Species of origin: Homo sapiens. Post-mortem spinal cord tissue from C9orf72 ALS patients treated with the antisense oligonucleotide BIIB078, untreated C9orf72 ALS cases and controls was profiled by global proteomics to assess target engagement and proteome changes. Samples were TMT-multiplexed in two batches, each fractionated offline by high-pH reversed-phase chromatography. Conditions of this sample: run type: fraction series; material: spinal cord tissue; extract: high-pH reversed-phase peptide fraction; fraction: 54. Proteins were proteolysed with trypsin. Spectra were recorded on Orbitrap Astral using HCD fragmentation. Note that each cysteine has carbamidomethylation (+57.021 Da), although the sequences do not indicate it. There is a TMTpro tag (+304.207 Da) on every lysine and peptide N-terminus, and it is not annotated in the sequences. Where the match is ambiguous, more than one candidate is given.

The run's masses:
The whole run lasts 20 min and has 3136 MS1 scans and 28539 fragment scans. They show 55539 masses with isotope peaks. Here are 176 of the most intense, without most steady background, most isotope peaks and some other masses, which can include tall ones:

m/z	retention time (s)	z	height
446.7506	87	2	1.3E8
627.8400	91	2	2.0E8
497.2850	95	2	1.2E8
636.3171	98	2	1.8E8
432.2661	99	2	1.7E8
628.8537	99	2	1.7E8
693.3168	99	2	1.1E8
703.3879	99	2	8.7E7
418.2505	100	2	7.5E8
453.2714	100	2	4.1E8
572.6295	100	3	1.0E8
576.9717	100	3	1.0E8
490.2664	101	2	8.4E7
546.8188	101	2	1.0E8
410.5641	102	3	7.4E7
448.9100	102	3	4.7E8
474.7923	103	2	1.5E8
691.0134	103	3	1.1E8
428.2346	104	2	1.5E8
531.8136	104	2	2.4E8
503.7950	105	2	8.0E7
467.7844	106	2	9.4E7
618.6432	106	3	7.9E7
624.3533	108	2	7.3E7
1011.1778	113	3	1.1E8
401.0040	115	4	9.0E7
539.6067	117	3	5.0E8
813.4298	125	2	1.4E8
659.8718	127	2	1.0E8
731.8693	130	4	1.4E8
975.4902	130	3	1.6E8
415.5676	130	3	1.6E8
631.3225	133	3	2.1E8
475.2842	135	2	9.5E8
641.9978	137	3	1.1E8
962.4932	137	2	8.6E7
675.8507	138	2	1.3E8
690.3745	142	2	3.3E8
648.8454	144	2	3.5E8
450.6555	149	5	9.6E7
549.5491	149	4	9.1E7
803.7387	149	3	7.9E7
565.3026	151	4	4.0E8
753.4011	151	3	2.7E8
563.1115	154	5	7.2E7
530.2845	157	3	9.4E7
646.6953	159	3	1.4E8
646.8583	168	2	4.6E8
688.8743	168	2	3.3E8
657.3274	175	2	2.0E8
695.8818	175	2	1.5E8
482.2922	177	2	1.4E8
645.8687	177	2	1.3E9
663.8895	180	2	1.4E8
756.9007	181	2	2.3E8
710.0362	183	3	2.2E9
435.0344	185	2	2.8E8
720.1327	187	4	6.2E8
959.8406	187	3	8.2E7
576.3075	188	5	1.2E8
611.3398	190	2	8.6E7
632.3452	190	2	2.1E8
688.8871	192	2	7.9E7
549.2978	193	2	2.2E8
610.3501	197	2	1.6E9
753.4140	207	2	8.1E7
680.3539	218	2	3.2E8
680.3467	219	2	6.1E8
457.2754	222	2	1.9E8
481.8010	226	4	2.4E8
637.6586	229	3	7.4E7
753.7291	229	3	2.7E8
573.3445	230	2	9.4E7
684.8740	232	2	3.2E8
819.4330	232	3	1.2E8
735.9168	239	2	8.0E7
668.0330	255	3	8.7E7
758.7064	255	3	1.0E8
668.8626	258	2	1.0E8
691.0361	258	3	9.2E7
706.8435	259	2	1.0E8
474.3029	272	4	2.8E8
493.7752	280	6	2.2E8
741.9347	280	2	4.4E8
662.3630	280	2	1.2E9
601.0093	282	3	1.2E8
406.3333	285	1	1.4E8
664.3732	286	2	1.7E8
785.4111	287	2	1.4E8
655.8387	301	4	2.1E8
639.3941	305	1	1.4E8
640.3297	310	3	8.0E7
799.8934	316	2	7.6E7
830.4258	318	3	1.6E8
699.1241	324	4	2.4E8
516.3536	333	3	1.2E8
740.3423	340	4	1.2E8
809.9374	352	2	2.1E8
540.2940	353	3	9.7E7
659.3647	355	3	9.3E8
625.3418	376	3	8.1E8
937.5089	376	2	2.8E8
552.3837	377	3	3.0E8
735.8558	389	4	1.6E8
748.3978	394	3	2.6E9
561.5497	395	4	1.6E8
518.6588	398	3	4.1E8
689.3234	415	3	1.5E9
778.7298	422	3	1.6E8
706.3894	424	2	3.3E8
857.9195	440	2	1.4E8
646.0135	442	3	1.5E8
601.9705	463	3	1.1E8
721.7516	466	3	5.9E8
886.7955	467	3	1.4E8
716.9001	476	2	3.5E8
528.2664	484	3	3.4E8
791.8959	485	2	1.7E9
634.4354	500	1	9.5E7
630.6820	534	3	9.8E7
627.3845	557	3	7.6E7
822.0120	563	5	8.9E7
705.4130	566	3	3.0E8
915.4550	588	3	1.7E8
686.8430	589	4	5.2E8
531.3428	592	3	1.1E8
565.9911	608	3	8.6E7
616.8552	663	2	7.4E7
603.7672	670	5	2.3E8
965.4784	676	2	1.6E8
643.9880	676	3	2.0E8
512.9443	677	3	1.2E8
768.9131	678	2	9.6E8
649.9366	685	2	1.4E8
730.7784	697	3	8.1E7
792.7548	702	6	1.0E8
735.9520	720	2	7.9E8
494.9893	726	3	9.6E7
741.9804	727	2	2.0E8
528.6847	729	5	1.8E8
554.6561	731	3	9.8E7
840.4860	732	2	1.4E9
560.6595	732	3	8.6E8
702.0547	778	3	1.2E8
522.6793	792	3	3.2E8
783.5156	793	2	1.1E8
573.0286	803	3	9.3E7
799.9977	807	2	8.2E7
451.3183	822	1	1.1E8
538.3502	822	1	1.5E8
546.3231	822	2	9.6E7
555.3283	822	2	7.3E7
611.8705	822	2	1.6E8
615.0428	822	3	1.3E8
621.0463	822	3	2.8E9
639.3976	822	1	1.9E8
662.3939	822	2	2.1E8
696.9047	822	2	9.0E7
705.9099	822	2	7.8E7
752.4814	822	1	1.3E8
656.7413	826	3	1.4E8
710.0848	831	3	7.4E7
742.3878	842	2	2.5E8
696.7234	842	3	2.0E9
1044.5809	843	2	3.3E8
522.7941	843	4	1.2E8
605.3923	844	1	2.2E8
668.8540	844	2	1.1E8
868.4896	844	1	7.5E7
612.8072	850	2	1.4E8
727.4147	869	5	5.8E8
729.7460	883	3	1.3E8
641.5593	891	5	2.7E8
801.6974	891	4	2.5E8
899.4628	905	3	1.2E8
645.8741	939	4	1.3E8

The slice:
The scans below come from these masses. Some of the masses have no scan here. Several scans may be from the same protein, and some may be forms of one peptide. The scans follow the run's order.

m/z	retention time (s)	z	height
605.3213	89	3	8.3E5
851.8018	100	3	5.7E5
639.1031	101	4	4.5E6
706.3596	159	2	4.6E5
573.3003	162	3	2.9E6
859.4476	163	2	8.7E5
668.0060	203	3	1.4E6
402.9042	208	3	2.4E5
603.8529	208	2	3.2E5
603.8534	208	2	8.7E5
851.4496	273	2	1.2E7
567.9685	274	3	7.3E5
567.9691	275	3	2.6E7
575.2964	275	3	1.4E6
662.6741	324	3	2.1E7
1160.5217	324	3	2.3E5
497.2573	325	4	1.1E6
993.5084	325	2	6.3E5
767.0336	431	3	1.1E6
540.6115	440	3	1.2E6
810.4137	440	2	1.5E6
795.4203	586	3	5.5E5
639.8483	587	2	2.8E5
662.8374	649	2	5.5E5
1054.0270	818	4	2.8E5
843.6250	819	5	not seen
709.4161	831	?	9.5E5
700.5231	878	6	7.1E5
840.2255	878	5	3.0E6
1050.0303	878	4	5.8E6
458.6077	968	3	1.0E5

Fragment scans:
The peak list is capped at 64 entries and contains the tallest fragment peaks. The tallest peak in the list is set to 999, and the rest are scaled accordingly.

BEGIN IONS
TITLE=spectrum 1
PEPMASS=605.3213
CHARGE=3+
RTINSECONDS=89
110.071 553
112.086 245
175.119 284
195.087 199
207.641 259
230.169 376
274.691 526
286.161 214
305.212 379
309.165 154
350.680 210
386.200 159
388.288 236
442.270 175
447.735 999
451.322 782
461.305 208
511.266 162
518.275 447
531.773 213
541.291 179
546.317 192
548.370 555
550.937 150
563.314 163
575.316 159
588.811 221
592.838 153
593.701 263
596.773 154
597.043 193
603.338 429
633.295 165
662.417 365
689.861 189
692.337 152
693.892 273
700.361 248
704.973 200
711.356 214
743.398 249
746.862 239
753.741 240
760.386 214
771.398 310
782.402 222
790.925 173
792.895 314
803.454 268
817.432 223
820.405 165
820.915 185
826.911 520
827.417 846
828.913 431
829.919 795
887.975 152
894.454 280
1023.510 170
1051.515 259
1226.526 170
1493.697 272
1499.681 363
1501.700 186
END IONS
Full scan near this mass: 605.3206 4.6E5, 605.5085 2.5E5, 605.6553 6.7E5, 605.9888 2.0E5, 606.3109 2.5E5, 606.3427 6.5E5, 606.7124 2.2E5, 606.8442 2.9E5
Marked peaks:
451.322  y1 +K
548.370  y2 +P
274.691  y2++
662.417  y4 +GG
518.275  y7++ +DEE
894.454  b6
447.735  b6++
1023.510  b7 +E
596.773  b9-NH3++
112.086  immonium R-NH3
Best candidate: RGSSSDEEGGPK
ID confidence: 99%
From: A-kinase anchor protein 12 (AKAP12, Q02952)

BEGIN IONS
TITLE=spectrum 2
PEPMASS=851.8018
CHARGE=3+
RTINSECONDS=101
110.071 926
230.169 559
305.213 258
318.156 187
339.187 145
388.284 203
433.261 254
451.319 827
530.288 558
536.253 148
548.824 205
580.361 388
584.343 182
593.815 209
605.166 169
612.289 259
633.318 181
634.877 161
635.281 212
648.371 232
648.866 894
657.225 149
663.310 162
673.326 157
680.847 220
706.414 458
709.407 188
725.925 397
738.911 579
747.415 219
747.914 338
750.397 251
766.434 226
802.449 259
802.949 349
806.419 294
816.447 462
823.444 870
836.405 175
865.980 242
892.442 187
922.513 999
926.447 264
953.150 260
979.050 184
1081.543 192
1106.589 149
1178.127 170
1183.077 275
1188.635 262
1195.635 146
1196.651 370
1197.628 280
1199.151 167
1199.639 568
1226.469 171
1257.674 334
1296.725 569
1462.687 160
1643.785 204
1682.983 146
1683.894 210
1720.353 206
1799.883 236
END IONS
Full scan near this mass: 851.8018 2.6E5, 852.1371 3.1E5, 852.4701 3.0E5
Marked peaks:
451.319  y1 +K
580.361  y2 +E
709.407  y3 +E
823.444  y4 +N
922.513  y5 +V
530.288  y6++ +H
1257.674  y8 +PT
548.824  b4++
584.343  b5++ +A
1296.725  b6 +E
648.866  b6++
747.914  b8++ +PT
816.447  b9++ +H
865.980  b10++ +V
806.419  y4-NH3
738.911  b8-H2O++
110.071  immonium H
305.213  intact tag
Best candidate: EKTEAEPTHVNEEK
ID confidence: 99%
From: A-kinase anchor protein 12 (AKAP12, Q02952)

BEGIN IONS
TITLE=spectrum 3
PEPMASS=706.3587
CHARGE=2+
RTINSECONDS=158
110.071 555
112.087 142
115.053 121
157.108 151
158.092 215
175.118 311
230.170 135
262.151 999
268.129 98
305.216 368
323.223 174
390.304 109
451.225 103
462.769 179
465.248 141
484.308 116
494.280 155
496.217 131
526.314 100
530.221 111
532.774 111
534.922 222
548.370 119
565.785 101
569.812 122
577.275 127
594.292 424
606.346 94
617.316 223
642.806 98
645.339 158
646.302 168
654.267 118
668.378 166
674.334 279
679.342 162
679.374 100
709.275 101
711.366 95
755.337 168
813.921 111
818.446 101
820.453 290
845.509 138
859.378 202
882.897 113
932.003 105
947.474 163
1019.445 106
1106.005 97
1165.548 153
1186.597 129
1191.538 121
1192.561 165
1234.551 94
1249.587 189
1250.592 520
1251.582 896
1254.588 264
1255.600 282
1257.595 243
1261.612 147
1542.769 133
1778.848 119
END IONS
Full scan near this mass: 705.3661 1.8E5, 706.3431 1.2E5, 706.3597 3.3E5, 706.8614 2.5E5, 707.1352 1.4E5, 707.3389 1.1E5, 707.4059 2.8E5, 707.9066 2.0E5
Marked peaks:
175.118  y1 +R
262.151  y2 +S
818.446  y7
947.474  y8 +E
465.248  b1 +C
594.292  b2 +E
820.453  b4 +IL
157.108  y1-H2O
158.092  y1-NH3
679.374  a3
112.087  immonium R-NH3
305.216  intact tag
Best candidate: CEILQSDSR
ID confidence: 95%
From: Kelch-like ECH-associated protein 1 (KEAP1, Q14145)

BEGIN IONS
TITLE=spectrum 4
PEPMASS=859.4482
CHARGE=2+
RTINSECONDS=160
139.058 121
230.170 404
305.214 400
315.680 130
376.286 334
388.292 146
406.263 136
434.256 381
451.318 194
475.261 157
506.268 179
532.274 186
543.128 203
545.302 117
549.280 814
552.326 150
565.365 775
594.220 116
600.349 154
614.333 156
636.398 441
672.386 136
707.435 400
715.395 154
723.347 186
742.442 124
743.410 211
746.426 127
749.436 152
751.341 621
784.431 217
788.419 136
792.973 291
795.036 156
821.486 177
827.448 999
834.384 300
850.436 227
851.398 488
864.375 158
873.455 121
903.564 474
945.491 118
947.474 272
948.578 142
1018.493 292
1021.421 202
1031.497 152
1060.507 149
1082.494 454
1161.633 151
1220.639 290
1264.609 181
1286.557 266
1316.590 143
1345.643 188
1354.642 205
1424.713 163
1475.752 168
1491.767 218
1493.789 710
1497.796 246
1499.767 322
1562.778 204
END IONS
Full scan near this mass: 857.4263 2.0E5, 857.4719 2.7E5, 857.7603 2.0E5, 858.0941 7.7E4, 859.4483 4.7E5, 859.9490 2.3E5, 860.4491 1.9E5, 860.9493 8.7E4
Marked peaks:
451.318  y1 +K
565.365  y3 +GG
636.398  y4 +A
707.435  y5 +A
434.256  b1 +E
549.280  b2 +D
751.341  b4 +SD
1082.494  b7 +M[Oxidation]LA
1220.639  y10-CH4SO
834.384  b5-CH4SO
1018.493  b7-CH4SO
406.263  a1
723.347  a4
827.448  prec-CH4SO++
850.436  prec-H2O++
305.214  intact tag
Best candidate: EDSDM[Oxidation]LAAGGK
ID confidence: 99%
From: Reticulon-4 (RTN4, Q9NQC3)

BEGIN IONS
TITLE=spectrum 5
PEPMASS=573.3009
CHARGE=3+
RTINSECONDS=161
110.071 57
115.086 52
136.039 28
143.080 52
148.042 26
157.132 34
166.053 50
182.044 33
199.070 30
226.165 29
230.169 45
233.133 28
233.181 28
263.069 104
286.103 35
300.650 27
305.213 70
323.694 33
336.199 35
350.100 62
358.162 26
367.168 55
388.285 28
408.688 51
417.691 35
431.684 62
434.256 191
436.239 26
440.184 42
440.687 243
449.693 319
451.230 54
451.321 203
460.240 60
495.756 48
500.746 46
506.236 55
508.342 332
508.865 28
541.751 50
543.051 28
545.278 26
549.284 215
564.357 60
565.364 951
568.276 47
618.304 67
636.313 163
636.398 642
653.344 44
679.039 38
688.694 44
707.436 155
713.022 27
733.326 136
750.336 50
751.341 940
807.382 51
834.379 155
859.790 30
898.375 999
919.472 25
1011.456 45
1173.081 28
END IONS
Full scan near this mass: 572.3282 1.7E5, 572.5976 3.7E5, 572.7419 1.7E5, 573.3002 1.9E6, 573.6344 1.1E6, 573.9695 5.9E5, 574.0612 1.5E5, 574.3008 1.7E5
The same neutral mass as scan 4, in a different charge state and at about the same time. Recurring here: that scan's b1, b2, b4, y1, y3, y4 and y5.
Marked peaks:
451.321  y1 +K
226.165  y1++
508.342  y2 +G
565.364  y3 +G
636.398  y4 +A
707.436  y5 +A
434.256  b1 +E
549.284  b2 +D
636.313  b3 +S
751.341  b4 +D
898.375  b5 +M[Oxidation]
1011.456  b6 +L
618.304  b3-H2O
733.326  b4-H2O
834.379  b5-CH4SO
115.086  AA-CO internal
143.080  AA internal
263.069  DM[Oxidation] internal
350.100  SDM[Oxidation] internal
305.213  intact tag
Best candidate: EDSDM[Oxidation]LAAGGK
ID confidence: 99%
From: Reticulon-4 (RTN4, Q9NQC3)

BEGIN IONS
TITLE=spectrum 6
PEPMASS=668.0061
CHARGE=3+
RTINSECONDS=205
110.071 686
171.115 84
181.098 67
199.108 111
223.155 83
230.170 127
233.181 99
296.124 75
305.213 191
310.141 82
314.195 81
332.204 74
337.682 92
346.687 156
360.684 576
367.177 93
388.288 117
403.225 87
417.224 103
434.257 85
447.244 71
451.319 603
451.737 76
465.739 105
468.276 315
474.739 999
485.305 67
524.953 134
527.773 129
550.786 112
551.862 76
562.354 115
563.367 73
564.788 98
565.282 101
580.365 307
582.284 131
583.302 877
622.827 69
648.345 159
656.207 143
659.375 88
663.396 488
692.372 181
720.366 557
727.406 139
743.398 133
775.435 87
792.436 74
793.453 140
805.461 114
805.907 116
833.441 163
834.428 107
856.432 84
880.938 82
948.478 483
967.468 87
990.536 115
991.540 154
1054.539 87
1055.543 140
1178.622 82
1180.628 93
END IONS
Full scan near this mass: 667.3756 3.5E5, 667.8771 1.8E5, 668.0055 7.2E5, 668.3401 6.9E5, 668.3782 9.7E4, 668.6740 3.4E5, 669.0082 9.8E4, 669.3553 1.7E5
Marked peaks:
451.319  y1 +K
580.365  y2 +E
727.406  y3 +M[Oxidation]
856.432  y4 +E
1054.539  y6 +PT
527.773  y6++
468.276  b1 +Y
583.302  b2 +D
720.366  b3 +H
360.684  b3++
833.441  b4 +L
417.224  b4++
948.478  b5 +D
474.739  b5++
562.354  y2-H2O
663.396  y3-CH4SO
792.436  y4-CH4SO
990.536  y6-CH4SO
465.739  b5-H2O++
564.788  b7-H2O++
692.372  a3
181.098  PT-H2O internal
199.108  PT internal
110.071  immonium H
305.213  intact tag
Best candidate: YDHLDPTEM[Oxidation]EK
ID confidence: 99%
From: Heat shock 70 kDa protein 4L (HSPA4L, O95757)

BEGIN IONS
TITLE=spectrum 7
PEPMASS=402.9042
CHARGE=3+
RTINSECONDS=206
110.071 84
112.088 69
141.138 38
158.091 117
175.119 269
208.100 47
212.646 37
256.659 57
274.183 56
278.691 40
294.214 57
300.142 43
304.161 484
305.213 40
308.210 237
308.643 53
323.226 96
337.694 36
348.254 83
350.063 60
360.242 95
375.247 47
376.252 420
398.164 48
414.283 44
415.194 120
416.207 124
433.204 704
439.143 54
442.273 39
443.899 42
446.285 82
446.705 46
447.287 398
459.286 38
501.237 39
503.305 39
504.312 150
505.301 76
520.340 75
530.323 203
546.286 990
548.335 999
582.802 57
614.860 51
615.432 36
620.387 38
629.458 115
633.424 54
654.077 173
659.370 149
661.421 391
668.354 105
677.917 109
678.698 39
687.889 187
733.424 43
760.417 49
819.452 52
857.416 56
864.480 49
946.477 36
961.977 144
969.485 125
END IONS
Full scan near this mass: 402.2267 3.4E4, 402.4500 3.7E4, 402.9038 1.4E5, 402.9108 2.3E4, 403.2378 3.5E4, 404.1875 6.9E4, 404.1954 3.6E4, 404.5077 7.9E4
Marked peaks:
175.119  y1 +R
304.161  y2 +E
433.204  y3 +E
546.286  y4 +I
659.370  y5 +I
760.417  y6 +T
376.252  b1 +A
447.287  b2 +A
548.335  b3 +T
661.421  b4 +I
158.091  y1-NH3
415.194  y3-H2O
208.100  y3-H2O++
530.323  b3-H2O
348.254  a1
520.340  a3
633.424  a4
112.088  immonium R-NH3
305.213  intact tag
Best candidate: AATIIEER
ID confidence: 99%
From: A-kinase anchor protein 12 (AKAP12, Q02952)

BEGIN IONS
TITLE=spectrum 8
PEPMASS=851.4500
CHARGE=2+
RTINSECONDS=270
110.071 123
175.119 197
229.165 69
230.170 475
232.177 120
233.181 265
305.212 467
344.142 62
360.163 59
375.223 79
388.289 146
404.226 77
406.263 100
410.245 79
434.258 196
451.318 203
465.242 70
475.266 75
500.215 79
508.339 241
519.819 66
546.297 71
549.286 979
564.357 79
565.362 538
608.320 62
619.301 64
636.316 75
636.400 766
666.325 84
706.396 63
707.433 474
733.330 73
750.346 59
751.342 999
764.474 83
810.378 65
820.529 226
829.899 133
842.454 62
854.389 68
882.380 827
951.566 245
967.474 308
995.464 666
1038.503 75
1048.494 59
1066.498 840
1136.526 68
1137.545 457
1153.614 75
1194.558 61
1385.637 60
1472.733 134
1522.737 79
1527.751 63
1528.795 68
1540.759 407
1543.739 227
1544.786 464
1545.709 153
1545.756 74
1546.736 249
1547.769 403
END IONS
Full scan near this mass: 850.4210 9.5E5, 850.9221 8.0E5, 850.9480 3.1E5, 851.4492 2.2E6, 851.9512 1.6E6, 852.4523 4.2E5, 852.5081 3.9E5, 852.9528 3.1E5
Relative to scan 5, the neutral mass is about 16.00 Da lighter. Recurring here: that scan's b2, b3, b4, y1, y2, y3, y4 and y5. Shifted by that mass: scan 5's b5 to 882.380, b6 to 995.464.
Marked peaks:
451.318  y1 +K
508.339  y2 +G
565.362  y3 +G
636.400  y4 +A
707.433  y5 +A
820.529  y6 +L
951.566  y7 +M
1153.614  y9 +SD
434.258  b1 +E
549.286  b2 +D
636.316  b3 +S
751.342  b4 +D
882.380  b5 +M
995.464  b6 +L
1066.498  b7 +A
1137.545  b8 +A
1194.558  b9 +G
733.330  b4-H2O
1048.494  b7-H2O
406.263  a1
608.320  a3
854.389  a5
967.474  a6
1038.503  a7
842.454  prec-H2O++
305.212  intact tag
Best candidate: EDSDMLAAGGK
ID confidence: 99%
From: Reticulon-4 (RTN4, Q9NQC3)

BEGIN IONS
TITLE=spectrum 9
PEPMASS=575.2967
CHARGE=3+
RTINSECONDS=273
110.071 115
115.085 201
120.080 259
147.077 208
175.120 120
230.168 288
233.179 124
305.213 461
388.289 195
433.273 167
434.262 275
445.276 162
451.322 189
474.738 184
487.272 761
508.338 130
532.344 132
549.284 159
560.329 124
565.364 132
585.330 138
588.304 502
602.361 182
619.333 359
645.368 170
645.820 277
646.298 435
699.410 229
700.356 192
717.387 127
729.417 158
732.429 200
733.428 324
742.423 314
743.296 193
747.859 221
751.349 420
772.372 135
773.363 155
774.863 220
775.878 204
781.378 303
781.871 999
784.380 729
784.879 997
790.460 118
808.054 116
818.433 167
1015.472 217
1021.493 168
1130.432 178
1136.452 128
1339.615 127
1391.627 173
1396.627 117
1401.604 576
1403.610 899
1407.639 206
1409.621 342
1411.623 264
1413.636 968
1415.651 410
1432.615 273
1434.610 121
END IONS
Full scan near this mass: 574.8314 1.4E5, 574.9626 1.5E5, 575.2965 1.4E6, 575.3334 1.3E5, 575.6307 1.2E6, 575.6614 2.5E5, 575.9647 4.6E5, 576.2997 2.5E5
Marked peaks: -
Best candidate: no reliable match

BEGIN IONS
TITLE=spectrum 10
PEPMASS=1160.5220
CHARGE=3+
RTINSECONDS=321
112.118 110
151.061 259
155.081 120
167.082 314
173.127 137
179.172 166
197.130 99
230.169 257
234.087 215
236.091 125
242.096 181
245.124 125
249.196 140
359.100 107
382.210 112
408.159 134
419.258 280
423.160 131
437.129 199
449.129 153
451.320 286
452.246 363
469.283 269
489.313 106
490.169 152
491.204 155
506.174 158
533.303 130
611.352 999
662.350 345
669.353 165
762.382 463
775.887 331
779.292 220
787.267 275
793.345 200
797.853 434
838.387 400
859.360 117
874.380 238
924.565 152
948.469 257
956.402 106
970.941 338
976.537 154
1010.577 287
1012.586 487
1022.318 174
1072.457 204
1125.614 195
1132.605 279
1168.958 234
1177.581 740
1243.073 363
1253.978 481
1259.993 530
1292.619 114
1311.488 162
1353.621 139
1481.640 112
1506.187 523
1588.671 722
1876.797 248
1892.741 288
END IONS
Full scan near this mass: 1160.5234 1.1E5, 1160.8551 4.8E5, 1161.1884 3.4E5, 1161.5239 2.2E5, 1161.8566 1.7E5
Marked peaks:
451.320  y1 +K
611.352  y2 +C
924.565  y5 +VTI
1125.614  y7 +NS
775.887  y10++ +HCQ
970.941  y13++ +TEC
419.258  b1 +N
533.303  b2 +N
662.350  b3 +E
1177.581  b7
1292.619  b8 +D
1243.073  y18-H2O++
1168.958  b16-H2O++
490.169  CQNS internal
Best candidate: NNEEWTVDSCTECHCQNSVTICK
ID confidence: 99%
From: Thrombospondin-1 (THBS1, P07996)

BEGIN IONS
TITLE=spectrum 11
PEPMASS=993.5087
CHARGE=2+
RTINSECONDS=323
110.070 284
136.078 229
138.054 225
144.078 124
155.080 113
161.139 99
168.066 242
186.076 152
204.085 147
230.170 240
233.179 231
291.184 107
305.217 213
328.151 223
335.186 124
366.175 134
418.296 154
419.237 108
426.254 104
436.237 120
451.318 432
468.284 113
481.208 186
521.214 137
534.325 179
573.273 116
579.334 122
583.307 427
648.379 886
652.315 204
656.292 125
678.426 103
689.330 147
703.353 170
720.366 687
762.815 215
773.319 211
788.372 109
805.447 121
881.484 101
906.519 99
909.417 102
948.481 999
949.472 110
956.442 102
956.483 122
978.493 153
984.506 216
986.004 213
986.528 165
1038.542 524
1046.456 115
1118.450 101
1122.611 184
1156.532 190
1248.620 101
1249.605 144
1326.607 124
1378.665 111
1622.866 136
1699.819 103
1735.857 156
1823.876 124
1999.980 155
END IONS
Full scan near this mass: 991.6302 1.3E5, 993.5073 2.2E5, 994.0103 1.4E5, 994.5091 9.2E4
Relative to scan 6, this peptide measures about 15.99 Da lighter. Recurring here: scan 6's b1, b2, b3, b5 and y1. Moved by the same mass: that scan's y6 to 1038.542.
Marked peaks:
451.318  y1 +K
1038.542  y6
468.284  b1 +Y
583.307  b2 +D
720.366  b3 +H
948.481  b5 +LD
984.506  prec-H2O++
328.151  PTE internal
481.208  DHLD internal
110.070  immonium H
136.078  immonium Y
305.217  intact tag
Best candidate: YDHLDPTEMEK
ID confidence: 98%
From: Heat shock 70 kDa protein 4L (HSPA4L, O95757)

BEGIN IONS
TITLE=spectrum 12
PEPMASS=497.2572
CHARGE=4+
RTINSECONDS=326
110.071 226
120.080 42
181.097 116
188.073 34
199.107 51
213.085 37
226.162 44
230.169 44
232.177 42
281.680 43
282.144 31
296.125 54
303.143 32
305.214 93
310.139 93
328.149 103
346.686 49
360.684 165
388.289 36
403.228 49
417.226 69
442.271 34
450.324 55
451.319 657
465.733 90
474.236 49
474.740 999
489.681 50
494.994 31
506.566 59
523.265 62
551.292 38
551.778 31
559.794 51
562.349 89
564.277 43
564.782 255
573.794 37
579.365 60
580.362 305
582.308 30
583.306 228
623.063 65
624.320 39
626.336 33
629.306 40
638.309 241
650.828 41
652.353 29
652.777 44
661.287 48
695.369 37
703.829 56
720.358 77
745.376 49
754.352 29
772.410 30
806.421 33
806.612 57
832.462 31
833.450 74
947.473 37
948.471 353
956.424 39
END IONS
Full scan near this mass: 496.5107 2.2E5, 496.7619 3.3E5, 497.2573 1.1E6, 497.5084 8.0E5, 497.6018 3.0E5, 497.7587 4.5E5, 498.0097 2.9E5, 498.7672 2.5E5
The same neutral mass as scan 11, at another charge and at about the same time. Shared peaks include scan 11's b2, b3, b5 and y1.
Marked peaks:
451.319  y1 +K
226.162  y1++
580.362  y2 +E
583.306  b2 +YD
720.358  b3 +H
360.684  b3++
833.450  b4 +L
417.226  b4++
948.471  b5 +D
474.740  b5++
523.265  b6++ +P
573.794  b7++ +T
638.309  b8++ +E
703.829  b9++ +M
562.349  y2-H2O
281.680  y2-H2O++
465.733  b5-H2O++
564.782  b7-H2O++
629.306  b8-H2O++
181.097  PT-H2O internal
199.107  PT internal
213.085  DP internal
310.139  PTE-H2O internal
328.149  PTE internal
110.071  immonium H
305.214  intact tag
Best candidate: YDHLDPTEMEK
ID confidence: 99%
From: Heat shock 70 kDa protein 4L (HSPA4L, O95757)

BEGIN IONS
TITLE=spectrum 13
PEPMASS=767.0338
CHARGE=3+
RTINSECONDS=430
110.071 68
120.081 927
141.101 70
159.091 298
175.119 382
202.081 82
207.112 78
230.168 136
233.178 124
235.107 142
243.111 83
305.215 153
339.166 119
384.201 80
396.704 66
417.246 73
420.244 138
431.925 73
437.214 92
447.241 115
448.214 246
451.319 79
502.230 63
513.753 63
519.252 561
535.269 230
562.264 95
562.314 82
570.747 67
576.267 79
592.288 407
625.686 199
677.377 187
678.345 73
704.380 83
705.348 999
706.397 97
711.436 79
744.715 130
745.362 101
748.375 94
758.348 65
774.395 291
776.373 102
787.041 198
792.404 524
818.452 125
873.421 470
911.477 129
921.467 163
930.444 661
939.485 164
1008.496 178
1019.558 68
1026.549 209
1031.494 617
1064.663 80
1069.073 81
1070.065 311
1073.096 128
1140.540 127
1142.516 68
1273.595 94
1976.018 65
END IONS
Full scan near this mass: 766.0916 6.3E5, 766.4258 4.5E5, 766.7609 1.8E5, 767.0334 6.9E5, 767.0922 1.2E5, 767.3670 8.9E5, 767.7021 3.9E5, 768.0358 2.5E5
Marked peaks:
175.119  y1 +R
448.214  y4 +GSE
519.252  y5 +A
776.373  y7 +AW
873.421  y8 +P
437.214  y8++
930.444  y9 +G
1031.494  y10 +T
1273.595  y12 +NQ
420.244  b1 +D
535.269  b2 +D
592.288  b3 +G
792.404  b5 +IS
939.485  b6 +F
1140.540  b8 +SN
502.230  y5-NH3
758.348  y7-H2O
1142.516  y11-NH3
774.395  b5-H2O
921.467  b6-H2O
1008.496  b7-H2O
911.477  a6
202.081  SN internal
207.112  SF-CO internal
235.107  SF internal
243.111  NQ internal
120.081  immonium F
159.091  immonium W
305.215  intact tag
Best candidate: DDGISFSNQTGPAWAGSER
ID confidence: 99%
From: Eukaryotic translation initiation factor 2 subunit 2 (EIF2S2, P20042)

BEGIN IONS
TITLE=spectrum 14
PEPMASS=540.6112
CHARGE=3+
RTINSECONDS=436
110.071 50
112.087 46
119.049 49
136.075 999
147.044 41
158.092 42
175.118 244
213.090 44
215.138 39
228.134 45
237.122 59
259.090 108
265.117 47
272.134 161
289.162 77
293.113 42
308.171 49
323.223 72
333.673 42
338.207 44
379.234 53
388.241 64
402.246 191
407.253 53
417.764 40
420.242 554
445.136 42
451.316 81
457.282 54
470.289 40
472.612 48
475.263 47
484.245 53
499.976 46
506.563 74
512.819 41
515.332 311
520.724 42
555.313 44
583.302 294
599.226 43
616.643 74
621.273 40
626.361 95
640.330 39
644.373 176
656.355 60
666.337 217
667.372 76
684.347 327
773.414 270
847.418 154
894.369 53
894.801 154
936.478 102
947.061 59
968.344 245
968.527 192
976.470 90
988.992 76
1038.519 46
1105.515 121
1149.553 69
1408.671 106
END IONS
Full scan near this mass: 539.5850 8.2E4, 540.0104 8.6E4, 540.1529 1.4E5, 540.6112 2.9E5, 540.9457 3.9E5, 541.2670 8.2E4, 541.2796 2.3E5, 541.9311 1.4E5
Marked peaks:
175.118  y1 +R
289.162  y2 +N
402.246  y3 +L
515.332  y4 +L
644.373  y5 +E
773.414  y6 +E
936.478  y7 +Y
420.242  b1 +D
583.302  b2 +Y
684.347  b3 +T
847.418  b4 +Y
976.470  b5 +E
1105.515  b6 +E
158.092  y1-NH3
272.134  y2-NH3
626.361  y5-H2O
666.337  b3-H2O
555.313  a2
656.355  a3
228.134  LN internal
237.122  YT-CO internal
259.090  EE internal
265.117  YT internal
293.113  YE internal
112.087  immonium R-NH3
136.075  immonium Y
Best candidate: DYTYEELLNR
ID confidence: 99%
From: Eukaryotic translation initiation factor 2 subunit 2 (EIF2S2, P20042)

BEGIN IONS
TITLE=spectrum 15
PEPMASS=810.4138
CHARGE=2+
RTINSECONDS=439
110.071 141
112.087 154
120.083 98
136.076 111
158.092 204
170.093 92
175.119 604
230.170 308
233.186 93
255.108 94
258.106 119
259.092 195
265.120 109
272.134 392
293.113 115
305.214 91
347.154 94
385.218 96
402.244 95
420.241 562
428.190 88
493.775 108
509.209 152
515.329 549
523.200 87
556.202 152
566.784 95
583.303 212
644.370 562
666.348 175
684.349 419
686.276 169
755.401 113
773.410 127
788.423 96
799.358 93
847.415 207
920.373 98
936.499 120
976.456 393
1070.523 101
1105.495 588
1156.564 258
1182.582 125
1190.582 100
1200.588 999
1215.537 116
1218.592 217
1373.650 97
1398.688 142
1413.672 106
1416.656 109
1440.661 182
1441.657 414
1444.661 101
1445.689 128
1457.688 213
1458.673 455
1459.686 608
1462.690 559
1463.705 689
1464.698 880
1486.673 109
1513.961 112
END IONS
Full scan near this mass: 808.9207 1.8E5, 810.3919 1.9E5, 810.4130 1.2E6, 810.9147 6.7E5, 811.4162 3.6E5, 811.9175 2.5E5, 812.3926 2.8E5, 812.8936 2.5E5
Same neutral mass as scan 14, at another charge and at about the same time. Shared peaks include scan 14's b4, b5, b6, y1, y3, y4, y5 and y6.
Marked peaks:
175.119  y1 +R
402.244  y3 +LN
515.329  y4 +L
644.370  y5 +E
773.410  y6 +E
1200.588  y9 +YTY
420.241  b1 +D
583.303  b2 +Y
684.349  b3 +T
847.415  b4 +Y
976.456  b5 +E
1105.495  b6 +E
1218.592  b7 +L
1445.689  b9 +LN
158.092  y1-NH3
272.134  y2-NH3
385.218  y3-NH3
755.401  y6-H2O
1182.582  y9-H2O
666.348  b3-H2O
1190.582  a7
259.092  EE internal
265.120  YT internal
293.113  YE internal
523.200  TYEE internal
112.087  immonium R-NH3
136.076  immonium Y
305.214  intact tag
Best candidate: DYTYEELLNR
ID confidence: 99%
From: Eukaryotic translation initiation factor 2 subunit 2 (EIF2S2, P20042)

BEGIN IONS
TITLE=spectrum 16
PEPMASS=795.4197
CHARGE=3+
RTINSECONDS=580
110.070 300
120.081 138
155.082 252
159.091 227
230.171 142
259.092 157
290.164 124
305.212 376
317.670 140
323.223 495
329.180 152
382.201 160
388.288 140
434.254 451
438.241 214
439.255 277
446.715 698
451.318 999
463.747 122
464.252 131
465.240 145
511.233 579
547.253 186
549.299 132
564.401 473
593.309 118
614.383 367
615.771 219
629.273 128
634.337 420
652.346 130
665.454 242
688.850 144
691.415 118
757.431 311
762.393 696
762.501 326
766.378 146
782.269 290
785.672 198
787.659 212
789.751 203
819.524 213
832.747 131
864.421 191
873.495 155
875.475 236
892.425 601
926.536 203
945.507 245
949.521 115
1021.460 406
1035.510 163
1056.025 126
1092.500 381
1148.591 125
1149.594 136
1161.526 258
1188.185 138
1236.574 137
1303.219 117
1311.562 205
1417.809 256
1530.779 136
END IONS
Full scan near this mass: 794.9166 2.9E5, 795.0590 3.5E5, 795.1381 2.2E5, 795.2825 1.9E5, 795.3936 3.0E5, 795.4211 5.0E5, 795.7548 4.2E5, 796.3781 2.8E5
Marked peaks:
451.318  y1 +K
564.401  y2 +L
665.454  y3 +T
762.501  y4 +P
819.524  y5 +G
434.254  b1 +E
634.337  b3 +AE
892.425  b5 +EE
1021.460  b6 +E
1092.500  b7 +A
1161.526  b8-H2O
864.421  a5
789.751  prec-NH3+++
305.212  intact tag
Best candidate: EAEEEEASCLLGPTLK
ID confidence: 99%
From: Taperin (TPRN, Q4KMQ1)

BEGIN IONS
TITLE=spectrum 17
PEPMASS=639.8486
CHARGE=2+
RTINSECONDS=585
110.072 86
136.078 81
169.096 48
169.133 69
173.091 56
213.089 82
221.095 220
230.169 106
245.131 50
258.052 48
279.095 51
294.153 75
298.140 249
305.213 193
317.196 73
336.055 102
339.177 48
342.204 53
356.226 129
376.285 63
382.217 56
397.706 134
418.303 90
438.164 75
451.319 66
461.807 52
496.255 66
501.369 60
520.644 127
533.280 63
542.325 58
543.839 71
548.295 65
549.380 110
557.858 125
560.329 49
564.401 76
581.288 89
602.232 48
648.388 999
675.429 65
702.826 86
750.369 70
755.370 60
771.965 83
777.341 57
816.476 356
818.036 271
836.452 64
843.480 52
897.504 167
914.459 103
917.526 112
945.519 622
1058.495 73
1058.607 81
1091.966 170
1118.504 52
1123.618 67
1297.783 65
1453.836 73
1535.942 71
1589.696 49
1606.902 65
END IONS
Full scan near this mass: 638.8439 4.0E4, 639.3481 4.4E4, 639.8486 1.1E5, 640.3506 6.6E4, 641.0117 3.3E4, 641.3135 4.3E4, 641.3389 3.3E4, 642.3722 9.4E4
Marked peaks:
221.095  y2 +MA
648.388  b3 +ITE
816.476  b5 +PA
945.519  b6 +E
1058.607  b7 +I
917.526  a6
298.140  EPA internal
305.213  intact tag
Best candidate: ITEPAEIMA
ID confidence: 98%
From: Adenylyl cyclase-associated protein 2 (CAP2, P40123)

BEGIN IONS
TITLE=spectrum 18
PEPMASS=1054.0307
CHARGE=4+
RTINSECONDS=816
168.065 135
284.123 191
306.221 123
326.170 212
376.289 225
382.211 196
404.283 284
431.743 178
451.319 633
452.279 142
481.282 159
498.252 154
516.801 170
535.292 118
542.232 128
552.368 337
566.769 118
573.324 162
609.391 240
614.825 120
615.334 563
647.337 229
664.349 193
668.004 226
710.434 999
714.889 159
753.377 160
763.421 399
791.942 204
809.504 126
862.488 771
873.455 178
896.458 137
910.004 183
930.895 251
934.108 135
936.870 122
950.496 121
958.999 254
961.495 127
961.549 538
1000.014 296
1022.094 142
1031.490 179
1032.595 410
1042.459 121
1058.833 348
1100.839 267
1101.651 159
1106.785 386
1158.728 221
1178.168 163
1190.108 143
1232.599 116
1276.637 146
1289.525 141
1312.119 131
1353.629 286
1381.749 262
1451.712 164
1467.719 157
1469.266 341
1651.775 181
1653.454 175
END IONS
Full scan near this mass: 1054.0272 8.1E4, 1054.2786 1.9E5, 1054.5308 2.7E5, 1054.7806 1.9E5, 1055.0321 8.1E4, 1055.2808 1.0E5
Marked peaks:
451.319  y1 +K
552.368  y2 +T
609.391  y3 +G
710.434  y4 +T
809.504  y5 +V
1381.749  y10
404.283  b1 +V
763.421  b4 +TEE
862.488  b5 +V
961.549  b6 +V
1032.595  b7 +A
1451.712  y24-H2O++
1276.637  b9-NH3
376.289  a1
284.123  PEG internal
326.170  PDL internal
498.252  PEGLT internal
Best candidate: VTEEVVANM[Oxidation]PEGLTPDLVQEACESELNEVTGTK
ID confidence: 90%
From: Reticulon-4 (RTN4, Q9NQC3)

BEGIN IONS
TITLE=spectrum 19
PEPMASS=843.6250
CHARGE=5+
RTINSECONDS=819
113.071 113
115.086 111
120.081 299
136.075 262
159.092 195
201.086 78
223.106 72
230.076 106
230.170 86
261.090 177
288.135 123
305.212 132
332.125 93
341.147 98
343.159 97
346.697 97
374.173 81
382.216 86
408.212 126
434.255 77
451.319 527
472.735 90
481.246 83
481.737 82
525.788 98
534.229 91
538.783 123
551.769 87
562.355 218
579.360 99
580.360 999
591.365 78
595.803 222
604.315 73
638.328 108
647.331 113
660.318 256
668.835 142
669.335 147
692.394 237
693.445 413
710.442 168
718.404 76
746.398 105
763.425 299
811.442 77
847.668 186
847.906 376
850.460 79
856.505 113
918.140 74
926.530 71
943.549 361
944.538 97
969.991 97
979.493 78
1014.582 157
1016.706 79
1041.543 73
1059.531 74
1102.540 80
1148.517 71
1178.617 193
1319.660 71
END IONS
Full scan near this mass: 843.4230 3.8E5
Marked peaks:
451.319  y1 +K
710.442  y4 +TGT
763.425  b4
943.549  b6-H2O
1014.582  b7-H2O
305.212  intact tag
Best candidate: VTEEVVANM[Oxidation]PEGLTPDLVQEACESELNEVTGTK with an M+1 precursor
ID confidence: 50%
From: Reticulon-4 (RTN4, Q9NQC3), if the peptide is right

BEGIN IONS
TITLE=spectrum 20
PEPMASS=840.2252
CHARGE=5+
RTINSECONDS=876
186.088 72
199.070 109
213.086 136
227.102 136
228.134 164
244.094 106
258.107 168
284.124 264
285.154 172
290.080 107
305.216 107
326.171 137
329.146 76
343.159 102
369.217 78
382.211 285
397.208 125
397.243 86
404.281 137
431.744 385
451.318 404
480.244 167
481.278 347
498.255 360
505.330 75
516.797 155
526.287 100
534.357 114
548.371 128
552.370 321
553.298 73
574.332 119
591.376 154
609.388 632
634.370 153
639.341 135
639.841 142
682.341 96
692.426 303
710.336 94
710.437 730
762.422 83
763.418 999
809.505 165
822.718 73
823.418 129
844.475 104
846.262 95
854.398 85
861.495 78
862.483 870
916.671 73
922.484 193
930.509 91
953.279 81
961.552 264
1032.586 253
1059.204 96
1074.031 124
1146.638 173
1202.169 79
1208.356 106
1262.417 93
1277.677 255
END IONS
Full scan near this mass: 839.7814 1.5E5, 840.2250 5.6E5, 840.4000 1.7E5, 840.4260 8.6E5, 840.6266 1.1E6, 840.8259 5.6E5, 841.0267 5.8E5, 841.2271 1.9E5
Compared with scan 18, the neutral mass is about 16.00 Da lighter. Recurring here: that scan's b5, b6, b7, y1, y2, y3, y4 and y5.
Marked peaks:
451.318  y1 +K
552.370  y2 +T
609.388  y3 +G
710.437  y4 +T
809.505  y5 +V
404.281  b1 +V
505.330  b2 +T
634.370  b3 +E
763.418  b4 +E
862.483  b5 +V
961.552  b6 +V
1032.586  b7 +A
1146.638  b8 +N
1277.677  b9 +M
534.357  y2-H2O
591.376  y3-H2O
692.426  y4-H2O
574.332  y8-H2O++
639.341  y9-NH3++
844.475  b5-H2O
186.088  AN internal
213.086  PD internal
227.102  PE internal
228.134  VQ internal
244.094  NE internal
258.107  QE internal
284.124  PEG internal
285.154  VAN internal
290.080  CE internal
326.171  PDL internal
329.146  QEA internal
343.159  NEV internal
397.208  PEGL internal
498.255  PEGLT internal
553.298  PDLVQ internal
682.341  PDLVQE internal
305.216  intact tag
639.841  y9-NH3++ isotope
Best candidate: VTEEVVANMPEGLTPDLVQEACESELNEVTGTK
ID confidence: 90%
From: Reticulon-4 (RTN4, Q9NQC3)

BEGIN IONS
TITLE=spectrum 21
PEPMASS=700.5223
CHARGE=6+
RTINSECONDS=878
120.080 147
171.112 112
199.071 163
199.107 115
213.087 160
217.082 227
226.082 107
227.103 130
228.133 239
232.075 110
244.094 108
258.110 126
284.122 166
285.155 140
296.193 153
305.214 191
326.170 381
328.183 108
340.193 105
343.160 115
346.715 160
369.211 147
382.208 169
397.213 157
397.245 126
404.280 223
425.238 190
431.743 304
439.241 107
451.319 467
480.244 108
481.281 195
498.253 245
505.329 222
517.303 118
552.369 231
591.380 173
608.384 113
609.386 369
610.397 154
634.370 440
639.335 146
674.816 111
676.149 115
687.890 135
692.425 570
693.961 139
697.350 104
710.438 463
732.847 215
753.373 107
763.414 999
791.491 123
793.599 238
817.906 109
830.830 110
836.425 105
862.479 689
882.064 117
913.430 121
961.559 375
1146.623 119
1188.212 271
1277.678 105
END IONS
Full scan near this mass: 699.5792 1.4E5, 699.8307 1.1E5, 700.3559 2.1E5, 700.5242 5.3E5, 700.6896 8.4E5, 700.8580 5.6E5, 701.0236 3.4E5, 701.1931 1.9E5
Marked peaks:
451.319  y1 +K
552.369  y2 +T
609.386  y3 +G
710.438  y4 +T
404.280  b1 +V
505.329  b2 +T
634.370  b3 +E
763.414  b4 +E
862.479  b5 +V
961.559  b6 +V
1146.623  b8 +AN
1277.678  b9 +M
591.380  y3-H2O
296.193  y3-H2O++
692.425  y4-H2O
346.715  y4-H2O++
791.491  y5-H2O
697.350  prec-H2O^6
171.112  VA internal
199.071  ES-H2O internal
199.107  TP internal
213.087  PD internal
217.082  ES internal
226.082  NE-H2O internal
227.103  PE internal
228.133  VQ internal
232.075  AC internal
244.094  NE internal
258.110  QE internal
284.122  PEG internal
285.155  VAN internal
326.170  PDL internal
328.183  EVV internal
343.160  NEV internal
369.211  GLTP internal
425.238  PDLV internal
498.253  PEGLT internal
305.214  intact tag
Best candidate: VTEEVVANMPEGLTPDLVQEACESELNEVTGTK with an M+1 precursor
ID confidence: 90%
From: Reticulon-4 (RTN4, Q9NQC3)

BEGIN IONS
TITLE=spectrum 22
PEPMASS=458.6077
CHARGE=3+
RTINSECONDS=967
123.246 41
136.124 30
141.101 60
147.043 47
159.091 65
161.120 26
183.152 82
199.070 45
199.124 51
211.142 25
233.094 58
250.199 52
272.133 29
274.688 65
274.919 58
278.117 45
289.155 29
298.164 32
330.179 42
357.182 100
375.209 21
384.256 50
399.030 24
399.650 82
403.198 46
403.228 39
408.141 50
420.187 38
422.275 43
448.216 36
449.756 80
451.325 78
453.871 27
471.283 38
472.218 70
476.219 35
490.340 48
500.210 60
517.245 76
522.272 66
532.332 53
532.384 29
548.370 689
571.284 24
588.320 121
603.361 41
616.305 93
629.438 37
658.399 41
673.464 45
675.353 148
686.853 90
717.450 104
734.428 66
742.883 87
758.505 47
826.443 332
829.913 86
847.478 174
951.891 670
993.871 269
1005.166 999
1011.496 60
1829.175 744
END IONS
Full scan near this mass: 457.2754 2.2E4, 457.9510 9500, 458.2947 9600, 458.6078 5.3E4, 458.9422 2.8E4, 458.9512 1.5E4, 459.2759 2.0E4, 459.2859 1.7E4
Marked peaks: -
Best candidate: not identified

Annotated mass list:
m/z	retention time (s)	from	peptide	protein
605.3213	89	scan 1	RGSSSDEEGGPK	AKAP12
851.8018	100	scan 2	EKTEAEPTHVNEEK	AKAP12
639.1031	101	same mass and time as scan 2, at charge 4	EKTEAEPTHVNEEK	AKAP12
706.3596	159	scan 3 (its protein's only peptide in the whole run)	CEILQSDSR	KEAP1 (rests on one peptide)
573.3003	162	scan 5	EDSDM[Oxidation]LAAGGK	RTN4
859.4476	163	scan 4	EDSDM[Oxidation]LAAGGK	RTN4
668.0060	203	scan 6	YDHLDPTEM[Oxidation]EK	HSPA4L
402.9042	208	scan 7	AATIIEER	AKAP12
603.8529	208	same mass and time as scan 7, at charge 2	AATIIEER	AKAP12
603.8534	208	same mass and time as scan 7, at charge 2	AATIIEER	AKAP12
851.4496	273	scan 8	EDSDMLAAGGK	RTN4
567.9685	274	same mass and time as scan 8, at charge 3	EDSDMLAAGGK	RTN4
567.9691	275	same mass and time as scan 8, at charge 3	EDSDMLAAGGK	RTN4
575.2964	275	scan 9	unassigned	-
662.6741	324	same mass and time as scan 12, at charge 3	YDHLDPTEMEK	HSPA4L
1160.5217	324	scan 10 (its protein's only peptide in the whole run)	NNEEWTVDSCTECHCQNSVTICK	THBS1 (rests on one peptide)
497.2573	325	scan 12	YDHLDPTEMEK	HSPA4L
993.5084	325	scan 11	YDHLDPTEMEK	HSPA4L
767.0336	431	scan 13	DDGISFSNQTGPAWAGSER	EIF2S2
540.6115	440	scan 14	DYTYEELLNR	EIF2S2
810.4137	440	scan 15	DYTYEELLNR	EIF2S2
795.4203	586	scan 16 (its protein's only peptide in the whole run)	EAEEEEASCLLGPTLK	TPRN (rests on one peptide)
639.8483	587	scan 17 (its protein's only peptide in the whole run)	ITEPAEIMA	CAP2 (rests on one peptide)
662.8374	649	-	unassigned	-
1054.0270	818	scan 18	VTEEVVANM[Oxidation]PEGLTPDLVQEACESELNEVTGTK	RTN4
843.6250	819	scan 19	VTEEVVANM[Oxidation]PEGLTPDLVQEACESELNEVTGTK with an M+1 precursor (only a guess)	RTN4, if the peptide is right
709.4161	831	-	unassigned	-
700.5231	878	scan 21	VTEEVVANMPEGLTPDLVQEACESELNEVTGTK with an M+1 precursor	RTN4
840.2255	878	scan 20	VTEEVVANMPEGLTPDLVQEACESELNEVTGTK	RTN4
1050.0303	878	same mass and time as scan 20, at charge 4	VTEEVVANMPEGLTPDLVQEACESELNEVTGTK	RTN4
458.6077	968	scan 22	unassigned	-

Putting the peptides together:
- Scans 1, 2 and 7: 3 peptides of A-kinase anchor protein 12 (AKAP12, Q02952). These scans cover residues 694-705, 902-909 and 1344-1357 of its 1782 residues.
- Scans 4, 5, 8, 18, 20 and 21: 2 peptides of Reticulon-4 (RTN4, Q9NQC3). These scans cover residues 401-411 and 538-570 of its 1192 residues. Scan 19 may belong here too.
- Scans 13, 14 and 15: 2 peptides of Eukaryotic translation initiation factor 2 subunit 2 (EIF2S2, P20042). These scans cover residues 154-182 of its 333 residues.